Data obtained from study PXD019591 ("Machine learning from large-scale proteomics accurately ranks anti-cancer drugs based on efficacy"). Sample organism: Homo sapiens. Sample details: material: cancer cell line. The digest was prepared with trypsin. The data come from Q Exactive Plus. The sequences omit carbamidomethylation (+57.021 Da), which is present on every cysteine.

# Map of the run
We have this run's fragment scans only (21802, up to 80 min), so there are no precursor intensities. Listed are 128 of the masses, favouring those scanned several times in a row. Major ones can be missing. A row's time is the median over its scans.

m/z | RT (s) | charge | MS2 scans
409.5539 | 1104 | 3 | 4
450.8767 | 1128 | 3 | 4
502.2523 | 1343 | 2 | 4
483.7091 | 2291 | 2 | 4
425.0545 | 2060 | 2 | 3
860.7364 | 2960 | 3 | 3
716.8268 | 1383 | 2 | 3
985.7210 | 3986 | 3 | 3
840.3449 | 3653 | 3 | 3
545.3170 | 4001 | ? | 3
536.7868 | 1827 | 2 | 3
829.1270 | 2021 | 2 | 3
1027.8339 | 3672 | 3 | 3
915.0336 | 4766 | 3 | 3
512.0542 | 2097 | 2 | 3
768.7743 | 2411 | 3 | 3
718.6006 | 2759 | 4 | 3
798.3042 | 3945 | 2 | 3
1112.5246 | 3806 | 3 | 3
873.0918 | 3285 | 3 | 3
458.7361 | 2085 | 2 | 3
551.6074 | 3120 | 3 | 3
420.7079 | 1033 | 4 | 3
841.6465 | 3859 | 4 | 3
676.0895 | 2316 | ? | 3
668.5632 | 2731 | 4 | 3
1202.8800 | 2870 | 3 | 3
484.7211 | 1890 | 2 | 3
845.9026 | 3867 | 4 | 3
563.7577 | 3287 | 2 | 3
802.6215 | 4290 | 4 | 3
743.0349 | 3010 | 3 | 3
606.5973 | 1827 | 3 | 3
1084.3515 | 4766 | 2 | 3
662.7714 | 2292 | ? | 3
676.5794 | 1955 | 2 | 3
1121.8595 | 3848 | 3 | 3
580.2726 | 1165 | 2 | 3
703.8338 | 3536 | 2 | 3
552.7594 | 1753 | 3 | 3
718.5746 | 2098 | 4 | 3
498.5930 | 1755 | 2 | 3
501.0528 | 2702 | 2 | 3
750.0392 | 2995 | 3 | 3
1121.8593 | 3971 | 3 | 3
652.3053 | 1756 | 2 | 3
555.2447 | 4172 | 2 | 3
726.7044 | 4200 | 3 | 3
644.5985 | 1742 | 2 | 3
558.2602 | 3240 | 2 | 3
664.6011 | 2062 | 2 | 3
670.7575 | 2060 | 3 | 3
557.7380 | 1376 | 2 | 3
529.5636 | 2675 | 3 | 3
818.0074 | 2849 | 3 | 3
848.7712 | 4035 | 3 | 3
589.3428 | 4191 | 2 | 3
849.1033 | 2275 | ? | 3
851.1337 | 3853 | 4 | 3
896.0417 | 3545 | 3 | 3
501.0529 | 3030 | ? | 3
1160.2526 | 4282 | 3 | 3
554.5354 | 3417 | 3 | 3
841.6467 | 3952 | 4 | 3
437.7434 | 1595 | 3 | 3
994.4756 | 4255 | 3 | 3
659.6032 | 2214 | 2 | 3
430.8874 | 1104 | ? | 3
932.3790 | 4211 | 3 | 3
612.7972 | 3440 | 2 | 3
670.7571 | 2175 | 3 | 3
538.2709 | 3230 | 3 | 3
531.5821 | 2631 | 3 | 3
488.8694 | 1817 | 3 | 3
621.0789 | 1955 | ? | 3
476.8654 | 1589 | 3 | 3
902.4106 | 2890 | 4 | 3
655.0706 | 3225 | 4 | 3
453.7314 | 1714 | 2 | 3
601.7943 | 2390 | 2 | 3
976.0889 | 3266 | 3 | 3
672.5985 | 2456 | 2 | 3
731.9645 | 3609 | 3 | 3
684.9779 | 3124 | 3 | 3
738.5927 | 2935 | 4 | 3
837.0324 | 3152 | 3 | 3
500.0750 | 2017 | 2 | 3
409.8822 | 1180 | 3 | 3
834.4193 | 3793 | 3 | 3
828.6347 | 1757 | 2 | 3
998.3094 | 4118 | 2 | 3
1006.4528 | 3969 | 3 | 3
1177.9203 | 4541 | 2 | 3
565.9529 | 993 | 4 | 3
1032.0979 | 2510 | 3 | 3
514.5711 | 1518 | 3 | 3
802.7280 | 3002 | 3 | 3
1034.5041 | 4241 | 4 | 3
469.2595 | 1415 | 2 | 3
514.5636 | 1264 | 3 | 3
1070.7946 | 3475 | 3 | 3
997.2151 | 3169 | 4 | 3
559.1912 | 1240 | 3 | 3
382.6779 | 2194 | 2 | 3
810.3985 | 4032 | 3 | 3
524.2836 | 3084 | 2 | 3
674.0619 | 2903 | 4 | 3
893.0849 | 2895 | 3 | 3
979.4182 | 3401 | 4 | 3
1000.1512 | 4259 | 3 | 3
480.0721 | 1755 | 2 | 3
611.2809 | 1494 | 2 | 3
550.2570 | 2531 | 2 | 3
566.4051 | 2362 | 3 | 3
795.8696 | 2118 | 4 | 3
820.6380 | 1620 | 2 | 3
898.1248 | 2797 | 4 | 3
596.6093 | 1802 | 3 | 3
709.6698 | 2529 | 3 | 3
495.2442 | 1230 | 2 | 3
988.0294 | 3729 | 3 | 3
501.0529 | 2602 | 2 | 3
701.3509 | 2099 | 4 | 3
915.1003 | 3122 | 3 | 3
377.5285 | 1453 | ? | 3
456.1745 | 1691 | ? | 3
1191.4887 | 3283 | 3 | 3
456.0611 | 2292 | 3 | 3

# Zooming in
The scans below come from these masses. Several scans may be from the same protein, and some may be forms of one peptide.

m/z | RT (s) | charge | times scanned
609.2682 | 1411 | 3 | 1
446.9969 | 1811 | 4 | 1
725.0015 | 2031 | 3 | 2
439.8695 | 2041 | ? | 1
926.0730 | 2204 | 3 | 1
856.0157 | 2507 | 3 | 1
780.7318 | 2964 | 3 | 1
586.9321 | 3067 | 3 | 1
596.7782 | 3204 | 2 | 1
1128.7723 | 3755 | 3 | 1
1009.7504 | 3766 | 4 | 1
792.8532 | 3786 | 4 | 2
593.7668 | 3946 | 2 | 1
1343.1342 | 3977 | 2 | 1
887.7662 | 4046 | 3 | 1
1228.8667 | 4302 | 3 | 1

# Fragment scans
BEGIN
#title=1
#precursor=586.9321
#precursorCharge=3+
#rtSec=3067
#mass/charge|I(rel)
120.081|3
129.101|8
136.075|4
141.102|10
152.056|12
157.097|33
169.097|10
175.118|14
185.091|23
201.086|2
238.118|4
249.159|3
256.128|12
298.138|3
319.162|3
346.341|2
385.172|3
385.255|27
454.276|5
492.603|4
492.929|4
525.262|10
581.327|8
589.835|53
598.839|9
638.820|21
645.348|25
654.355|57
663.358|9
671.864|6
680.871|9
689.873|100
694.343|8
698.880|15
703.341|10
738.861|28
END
Ranked matches:
1. SPAEGSERLS(ph)LS(ph)PLR (uncertain)
2. SPAEGS(ph)ERLSLS(ph)PLR (uncertain)
The doubt is over which residue is modified.
From: Microtubule-associated protein 1S (MAP1S, Q66K74)
Fragment annotation for the leading candidate:
y1 175.118
y3 385.255
b2 185.091
b3 256.128
b4 385.172
y4-H3PO4 454.276
y11-H3PO4++ 638.820
y12-H3PO4++ 703.341
y13-H3PO4++ 738.861
b3-H2O 238.118
a2 157.097
PAE internal 298.138

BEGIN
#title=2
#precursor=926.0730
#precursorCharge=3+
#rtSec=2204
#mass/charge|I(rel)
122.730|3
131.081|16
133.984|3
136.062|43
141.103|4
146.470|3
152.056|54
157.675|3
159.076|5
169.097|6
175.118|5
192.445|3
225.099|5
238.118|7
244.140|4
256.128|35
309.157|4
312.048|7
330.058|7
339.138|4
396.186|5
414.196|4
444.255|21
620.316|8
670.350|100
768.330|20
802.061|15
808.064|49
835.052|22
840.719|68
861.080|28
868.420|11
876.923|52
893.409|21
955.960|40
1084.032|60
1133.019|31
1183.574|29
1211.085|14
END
Ranked matches:
1. SAPASPNHAGVLSAHSSGAQT(ph)PESLS(ph)R (uncertain)
2. SAPASPNHAGVLSAHSSGAQT(ph)PES(ph)LSR (outside chance)
3. SAPASPNHAGVLSAHS(ph)SGAQTPESLS(ph)R (outside chance)
4. SAPASPNHAGVLSAHSS(ph)GAQTPESLS(ph)R (outside chance)
The doubt is over which residue is modified.
From: Forkhead box protein K2 (FOXK2, Q01167), if the peptide is right
Fragment annotation for the leading candidate:
y1 175.118
y6 768.330
b2 159.076
b3 256.128
b5 414.196
y2-H3PO4 244.140
y4-H3PO4 444.255
y6-H3PO4 670.350
y22-H3PO4++ 1133.019
b3-H2O 238.118
b4-H2O 309.157
b5-H2O 396.186
b21-H3PO4++ 955.960
a2 131.081
prec-H3PO4+++ 893.409

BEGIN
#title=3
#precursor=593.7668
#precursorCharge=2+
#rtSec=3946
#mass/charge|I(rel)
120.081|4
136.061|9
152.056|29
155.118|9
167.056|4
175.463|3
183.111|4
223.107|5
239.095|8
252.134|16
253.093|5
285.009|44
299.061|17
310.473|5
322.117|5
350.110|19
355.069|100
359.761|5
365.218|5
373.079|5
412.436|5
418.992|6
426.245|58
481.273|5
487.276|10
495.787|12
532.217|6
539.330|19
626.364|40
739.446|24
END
Ranked matches:
1. S(ph)LS(ph)LSLPGPR (secure)
From: 3',5'-cyclic-AMP phosphodiesterase 4A (PDE4A, P27815)
Fragment annotation:
y4 426.245
y5 539.330
y6 626.364
y7 739.446
b2-H3PO4 183.111
b3-H3PO4 350.110
a2 253.093
PGP internal 252.134
LPGP internal 365.218

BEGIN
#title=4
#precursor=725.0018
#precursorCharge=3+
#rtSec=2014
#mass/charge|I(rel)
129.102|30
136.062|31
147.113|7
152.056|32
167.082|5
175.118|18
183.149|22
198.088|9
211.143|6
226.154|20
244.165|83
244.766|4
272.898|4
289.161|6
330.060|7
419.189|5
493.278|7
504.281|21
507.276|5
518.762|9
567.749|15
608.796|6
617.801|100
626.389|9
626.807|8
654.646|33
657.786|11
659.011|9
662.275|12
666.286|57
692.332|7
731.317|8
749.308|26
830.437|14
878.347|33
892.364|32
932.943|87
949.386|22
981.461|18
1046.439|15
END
Ranked matches:
1. LPPRQPTVAS(ph)PAESDEENR (probable)
2. LPPRQPT(ph)VASPAESDEENR (outside chance)
The doubt is over which residue is modified.
From: DNA-binding protein SATB1 (SATB1, Q01826)
Fragment annotation for the leading candidate:
y1 175.118
y2 289.161
y5 662.275
y6 749.308
y7 878.347
y8 949.386
y9 1046.439
b2 211.143
y17-H3PO4++ 932.943
y18-H3PO4++ 981.461
a2 183.149

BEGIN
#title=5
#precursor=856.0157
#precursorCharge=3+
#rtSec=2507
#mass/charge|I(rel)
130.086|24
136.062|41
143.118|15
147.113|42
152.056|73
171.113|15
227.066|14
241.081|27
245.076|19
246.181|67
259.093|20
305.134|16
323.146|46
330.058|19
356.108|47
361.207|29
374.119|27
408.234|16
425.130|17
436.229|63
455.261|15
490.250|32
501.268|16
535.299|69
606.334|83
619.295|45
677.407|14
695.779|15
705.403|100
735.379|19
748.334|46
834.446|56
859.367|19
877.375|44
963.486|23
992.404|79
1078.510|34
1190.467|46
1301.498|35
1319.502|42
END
Ranked matches: no peptide assigned

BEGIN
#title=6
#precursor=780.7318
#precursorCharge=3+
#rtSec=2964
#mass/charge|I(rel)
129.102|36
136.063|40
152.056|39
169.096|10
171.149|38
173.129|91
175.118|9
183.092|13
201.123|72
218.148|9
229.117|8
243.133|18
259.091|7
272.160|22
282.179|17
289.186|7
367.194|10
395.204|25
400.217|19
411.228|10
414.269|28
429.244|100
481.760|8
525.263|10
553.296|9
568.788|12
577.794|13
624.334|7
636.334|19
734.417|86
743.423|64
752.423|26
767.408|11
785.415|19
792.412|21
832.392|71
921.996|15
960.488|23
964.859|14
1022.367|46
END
Ranked matches:
1. SLAQVEEPAIENVKPPGS(ph)PVAK (probable)
From: DNA helicase MCM9 (MCM9, Q9NXL9)
Fragment annotation:
y2 218.148
y4 414.269
y8 832.392
y9 960.488
y15++ 792.412
b2 201.123
b3 272.160
b4 400.217
y1-H2O 129.102
y8-H3PO4 734.417
y15-H3PO4++ 743.423
y18-H3PO4++ 921.996
a2 173.129
PA internal 169.096
VE internal 229.117
IE internal 243.133
EE internal 259.091
PAI internal 282.179
PAIEN internal 525.263
PAIENV internal 624.334

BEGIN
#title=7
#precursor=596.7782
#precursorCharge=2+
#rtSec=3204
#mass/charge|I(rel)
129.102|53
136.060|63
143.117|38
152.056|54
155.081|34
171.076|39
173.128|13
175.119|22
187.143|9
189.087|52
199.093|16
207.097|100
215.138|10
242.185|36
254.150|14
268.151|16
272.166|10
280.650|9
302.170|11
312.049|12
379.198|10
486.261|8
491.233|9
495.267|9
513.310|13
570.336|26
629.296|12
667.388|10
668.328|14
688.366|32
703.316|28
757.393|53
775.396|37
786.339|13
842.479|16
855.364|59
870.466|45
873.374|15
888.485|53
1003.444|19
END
Ranked matches:
1. KLS(ph)FTESLTS (favoured)
2. KLSFT(ph)ESLTS (outside chance)
The doubt is over which residue is modified.
From: Nuclear factor NF-kappa-B p105 subunit (NFKB1, P19838)
Fragment annotation for the leading candidate:
y2 207.097
b2 242.185
b6 786.339
b7 873.374
y2-H2O 189.087
y3-H2O 302.170
b6-H3PO4 688.366
b7-H3PO4 775.396
b7-H2O 855.364
b8-H3PO4 888.485
b9-H3PO4++ 495.267

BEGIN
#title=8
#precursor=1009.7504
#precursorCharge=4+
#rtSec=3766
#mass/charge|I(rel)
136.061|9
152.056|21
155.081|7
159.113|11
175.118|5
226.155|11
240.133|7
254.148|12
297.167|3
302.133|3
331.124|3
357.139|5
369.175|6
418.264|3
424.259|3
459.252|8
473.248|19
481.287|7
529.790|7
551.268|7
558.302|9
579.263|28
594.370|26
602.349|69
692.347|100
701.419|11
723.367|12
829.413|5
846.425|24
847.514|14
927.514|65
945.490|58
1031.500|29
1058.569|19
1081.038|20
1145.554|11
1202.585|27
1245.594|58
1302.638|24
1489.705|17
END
Ranked matches:
1. RAS(ph)AILPGVLGSETLSNEVFQESEEEKQPEVPSSLAK (probable)
From: Protein Niban 1 (NIBAN1, Q9BZQ8)
Fragment annotation:
y4 418.264
y6 602.349
y7 701.419
y9 927.514
y15++ 829.413
y18++ 1031.500
y19++ 1081.038
y20++ 1145.554
y21++ 1202.585
y23++ 1302.638
y27++ 1489.705
b5 579.263
b6 692.347
b8 846.425
b9 945.490
b9++ 473.248
b10 1058.569
b10++ 529.790
b11++ 558.302
b3-H3PO4 297.167
b5-H3PO4 481.287
b6-H3PO4 594.370
b9-H3PO4 847.514
b9-H3PO4++ 424.259
a5 551.268
PG internal 155.081
PGV internal 254.148
SNE internal 331.124

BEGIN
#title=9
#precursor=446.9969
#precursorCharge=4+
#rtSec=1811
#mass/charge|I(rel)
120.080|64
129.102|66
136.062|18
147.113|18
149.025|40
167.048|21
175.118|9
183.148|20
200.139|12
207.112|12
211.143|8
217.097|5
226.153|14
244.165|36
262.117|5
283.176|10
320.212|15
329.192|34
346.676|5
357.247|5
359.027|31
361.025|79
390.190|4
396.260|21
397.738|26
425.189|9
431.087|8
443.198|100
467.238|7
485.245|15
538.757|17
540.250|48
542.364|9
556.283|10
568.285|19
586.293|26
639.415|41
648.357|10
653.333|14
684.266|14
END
Ranked matches:
1. TNKS(ph)PEAKPLPGKLPK (favoured)
2. T(ph)NKSPEAKPLPGKLPK (outside chance)
The doubt is over which residue is modified.
From: 28S rRNA (cytosine(4447)-C(5))-methyltransferase (NOP2, P46087)
Fragment annotation for the leading candidate:
y1 147.113
y2 244.165
y3 357.247
y5 542.364
y6 639.415
y6++ 320.212
y1-H2O 129.102
y2-H2O 226.153
b4-H3PO4++ 207.112

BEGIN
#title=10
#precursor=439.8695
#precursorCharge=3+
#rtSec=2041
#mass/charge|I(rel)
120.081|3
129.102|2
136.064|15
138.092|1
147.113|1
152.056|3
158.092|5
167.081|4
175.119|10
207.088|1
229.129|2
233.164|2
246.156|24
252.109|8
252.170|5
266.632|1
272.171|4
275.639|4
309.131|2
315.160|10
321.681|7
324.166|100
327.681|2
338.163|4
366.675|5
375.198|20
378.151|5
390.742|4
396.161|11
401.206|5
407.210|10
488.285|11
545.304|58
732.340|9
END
Ranked matches:
1. HNGSLS(ph)PGLEAR (probable)
From: 182 kDa tankyrase-1-binding protein (TNKS1BP1, Q9C0C2)
Fragment annotation:
y1 175.119
y2 246.156
y3 375.198
y4 488.285
y5 545.304
y6++ 321.681
b2 252.109
b3 309.131
b4 396.161
y1-NH3 158.092
y2-NH3 229.129
b4-H2O 378.151
b7-H3PO4++ 338.163
b8-H3PO4 732.340
b8-H3PO4++ 366.675
prec-H3PO4+++ 407.210

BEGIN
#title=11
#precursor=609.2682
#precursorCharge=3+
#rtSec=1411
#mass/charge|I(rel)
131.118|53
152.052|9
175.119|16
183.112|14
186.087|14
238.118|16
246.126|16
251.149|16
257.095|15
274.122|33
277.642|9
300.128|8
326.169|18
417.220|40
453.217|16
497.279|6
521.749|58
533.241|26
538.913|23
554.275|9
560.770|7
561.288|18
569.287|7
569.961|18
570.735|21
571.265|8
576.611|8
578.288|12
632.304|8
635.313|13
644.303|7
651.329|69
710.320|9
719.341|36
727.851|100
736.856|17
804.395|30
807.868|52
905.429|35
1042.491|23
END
Ranked matches:
1. LCGQNLHGQS(ph)PHGQGR (secure)
From: Protein CBFA2T2 (CBFA2T2, O43439)
Fragment annotation:
y1 175.119
y4 417.220
y5 554.275
y5++ 277.642
y6 651.329
y6++ 326.169
y10++ 570.735
b2 274.122
y9-H3PO4 905.429
y9-H3PO4++ 453.217
y10-H3PO4 1042.491
y10-H3PO4++ 521.749
y11-H3PO4++ 578.288
y12-H3PO4++ 635.313
y14-H3PO4++ 727.851
y15-H3PO4++ 807.868
a2 246.126
prec-H3PO4+++ 576.611
GQ internal 186.087
LH internal 251.149
GQN internal 300.128

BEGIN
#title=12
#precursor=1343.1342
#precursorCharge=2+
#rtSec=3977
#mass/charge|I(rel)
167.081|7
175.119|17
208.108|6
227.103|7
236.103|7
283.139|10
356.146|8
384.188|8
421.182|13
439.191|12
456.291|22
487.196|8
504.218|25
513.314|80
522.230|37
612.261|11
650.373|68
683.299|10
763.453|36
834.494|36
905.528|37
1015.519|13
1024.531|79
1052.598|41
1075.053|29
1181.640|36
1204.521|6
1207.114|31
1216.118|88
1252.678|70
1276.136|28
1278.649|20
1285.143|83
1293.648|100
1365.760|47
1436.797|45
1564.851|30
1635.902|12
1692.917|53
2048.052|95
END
Ranked matches:
1. SS(ph)PGQTPEEGAQALAEFAALHGPALR (probable)
From: Tubulin--tyrosine ligase-like protein 12 (TTLL12, Q14166)
Fragment annotation:
y1 175.119
y4 456.291
y5 513.314
y6 650.373
y7 763.453
y8 834.494
y9 905.528
y10 1052.598
y11 1181.640
y12 1252.678
y13 1365.760
y14 1436.797
y15 1564.851
y16 1635.902
y17 1692.917
y20 2048.052
y20++ 1024.531
y21++ 1075.053
y24++ 1216.118
y20-H2O++ 1015.519
b5-H3PO4 439.191
PE internal 227.103
PGQ internal 283.139
PEE internal 356.146
PGQT internal 384.188
PEEGAQ internal 612.261

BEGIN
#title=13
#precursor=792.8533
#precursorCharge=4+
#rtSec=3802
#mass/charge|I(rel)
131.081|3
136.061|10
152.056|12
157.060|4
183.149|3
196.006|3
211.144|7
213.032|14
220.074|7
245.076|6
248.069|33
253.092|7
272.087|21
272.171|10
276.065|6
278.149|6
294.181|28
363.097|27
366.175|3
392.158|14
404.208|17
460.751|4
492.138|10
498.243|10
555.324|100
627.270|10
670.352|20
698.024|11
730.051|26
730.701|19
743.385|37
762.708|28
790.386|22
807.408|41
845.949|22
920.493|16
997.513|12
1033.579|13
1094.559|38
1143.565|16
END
Ranked matches:
1. SCDEPLT(ph)PPPHS(ph)PTSMLQLIHDPVSPR (probable)
From: Lysine-specific demethylase 2A (KDM2A, Q9Y2K7)
Fragment annotation:
y2 272.171
y5 555.324
y6 670.352
y7 807.408
y7++ 404.208
y8 920.493
y8++ 460.751
y9 1033.579
y15++ 845.949
y20++ 1143.565
y20+++ 762.708
b2 248.069
b3 363.097
b4 492.138
y7-NH3 790.386
y18-H3PO4++ 997.513
y20-H3PO4++ 1094.559
a2 220.074
PL-CO internal 183.149
PL internal 211.144
DE internal 245.076
HD internal 253.092
CD internal 276.065
IHD internal 366.175
PLT(ph) internal 392.158

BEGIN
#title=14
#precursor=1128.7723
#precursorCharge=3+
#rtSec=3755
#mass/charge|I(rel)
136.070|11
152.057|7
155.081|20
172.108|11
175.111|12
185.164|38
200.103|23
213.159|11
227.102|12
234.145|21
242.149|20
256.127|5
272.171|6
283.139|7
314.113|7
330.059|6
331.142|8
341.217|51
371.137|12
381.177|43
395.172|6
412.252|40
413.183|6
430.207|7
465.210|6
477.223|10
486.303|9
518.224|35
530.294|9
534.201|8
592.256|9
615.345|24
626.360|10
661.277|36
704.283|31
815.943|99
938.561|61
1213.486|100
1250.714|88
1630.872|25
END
Ranked matches:
1. VLQAMGYPTGFDADIECMS(ph)SDEKS(ph)DNESK (outside chance)
2. VLQAMGYPTGFDADIECMSS(ph)DEKS(ph)DNESK (outside chance)
3. VLQAMGY(ph)PTGFDADIECMSSDEKS(ph)DNESK (outside chance)
4. VLQAMGYPT(ph)GFDADIECMSSDEKS(ph)DNESK (outside chance)
The doubt is over which residue is modified.
From: Spermatid perinuclear RNA-binding protein (STRBP, Q96SI9)
Fragment annotation for the leading candidate:
y2 234.145
y5 592.256
b2 213.159
b3 341.217
b4 412.252
y6-H3PO4 661.277
y6-H3PO4++ 331.142
a2 185.164
PTG internal 256.127
PTGFD internal 518.224
IECM internal 534.201

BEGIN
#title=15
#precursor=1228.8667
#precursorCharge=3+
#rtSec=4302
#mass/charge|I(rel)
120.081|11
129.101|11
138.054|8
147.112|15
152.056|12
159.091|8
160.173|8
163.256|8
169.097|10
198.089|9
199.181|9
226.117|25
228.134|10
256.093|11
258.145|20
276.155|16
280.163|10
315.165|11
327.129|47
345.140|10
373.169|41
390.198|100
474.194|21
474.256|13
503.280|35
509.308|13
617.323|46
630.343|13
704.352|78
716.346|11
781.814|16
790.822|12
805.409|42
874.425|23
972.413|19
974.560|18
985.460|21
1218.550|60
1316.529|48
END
Ranked matches:
1. EGSAFEDDDMLVSTTTSNLLLESEQS(ph)TSNLNEK (probable)
From: Double-strand-break repair protein rad21 homolog (RAD21, O60216)
Fragment annotation:
y1 147.112
y2 276.155
y3 390.198
y4 503.280
y5 617.323
y6 704.352
y7 805.409
y8 972.413
y11 1316.529
b4 345.140
y1-H2O 129.101
y2-H2O 258.145
y3-NH3 373.169
y8-H3PO4 874.425
y11-H3PO4 1218.550
b3-H2O 256.093
b4-H2O 327.129
b5-H2O 474.194
NL internal 228.134
SNL internal 315.165
Imm-F 120.081

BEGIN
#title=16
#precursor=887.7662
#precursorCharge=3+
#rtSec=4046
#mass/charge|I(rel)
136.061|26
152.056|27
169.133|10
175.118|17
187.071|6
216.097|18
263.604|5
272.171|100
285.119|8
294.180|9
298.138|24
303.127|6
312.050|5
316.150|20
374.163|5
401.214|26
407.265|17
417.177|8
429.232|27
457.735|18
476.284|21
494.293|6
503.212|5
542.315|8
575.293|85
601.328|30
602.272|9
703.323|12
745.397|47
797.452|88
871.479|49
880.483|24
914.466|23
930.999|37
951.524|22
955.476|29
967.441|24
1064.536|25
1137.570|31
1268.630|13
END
Ranked matches:
1. TNSAEVTPPVLSVMGEAT(ph)PVSIEPR (secure)
From: Mitotic deacetylase-associated SANT domain protein (MIDEAS, Q6PJG2)
Fragment annotation:
y1 175.118
y2 272.171
y3 401.214
y5 601.328
y7 797.452
b2 216.097
b3 303.127
b4 374.163
b5 503.212
b6 602.272
b7 703.323
y8-H3PO4 880.483
y9-H3PO4 951.524
y11-H3PO4 1137.570
y12-H3PO4 1268.630
y18-H3PO4++ 930.999
b3-H2O 285.119
GE internal 187.071
PPV internal 294.180
PPVL internal 407.265
VMGE internal 417.177
VSIE internal 429.232
PPVLS internal 494.293

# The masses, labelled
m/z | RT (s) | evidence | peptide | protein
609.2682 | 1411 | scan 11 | LCGQNLHGQS(ph)PHGQGR | CBFA2T2
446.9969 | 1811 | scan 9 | TNKS(ph)PEAKPLPGKLPK (site uncertain) | NOP2
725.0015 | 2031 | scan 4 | LPPRQPTVAS(ph)PAESDEENR (site uncertain) | SATB1
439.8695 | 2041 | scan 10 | HNGSLS(ph)PGLEAR | TNKS1BP1
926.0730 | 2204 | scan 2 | SAPASPNHAGVLSAHSSGAQT(ph)PESLS(ph)R (only a guess) | FOXK2, if the peptide is right
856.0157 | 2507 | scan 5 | no label | -
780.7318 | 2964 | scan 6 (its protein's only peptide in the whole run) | SLAQVEEPAIENVKPPGS(ph)PVAK | MCM9 (rests on one peptide)
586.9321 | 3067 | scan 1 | SPAEGSERLS(ph)LS(ph)PLR (site uncertain) | MAP1S
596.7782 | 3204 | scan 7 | KLS(ph)FTESLTS (site uncertain) | NFKB1
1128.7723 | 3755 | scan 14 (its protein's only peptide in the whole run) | VLQAMGYPTGFDADIECMS(ph)SDEKS(ph)DNESK (site uncertain) | STRBP (rests on one peptide)
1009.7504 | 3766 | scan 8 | RAS(ph)AILPGVLGSETLSNEVFQESEEEKQPEVPSSLAK | NIBAN1
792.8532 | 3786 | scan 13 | SCDEPLT(ph)PPPHS(ph)PTSMLQLIHDPVSPR | KDM2A
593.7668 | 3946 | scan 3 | S(ph)LS(ph)LSLPGPR | PDE4A
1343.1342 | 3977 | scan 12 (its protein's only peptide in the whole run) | SS(ph)PGQTPEEGAQALAEFAALHGPALR | TTLL12 (rests on one peptide)
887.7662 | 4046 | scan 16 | TNSAEVTPPVLSVMGEAT(ph)PVSIEPR | MIDEAS
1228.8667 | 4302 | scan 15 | EGSAFEDDDMLVSTTTSNLLLESEQS(ph)TSNLNEK | RAD21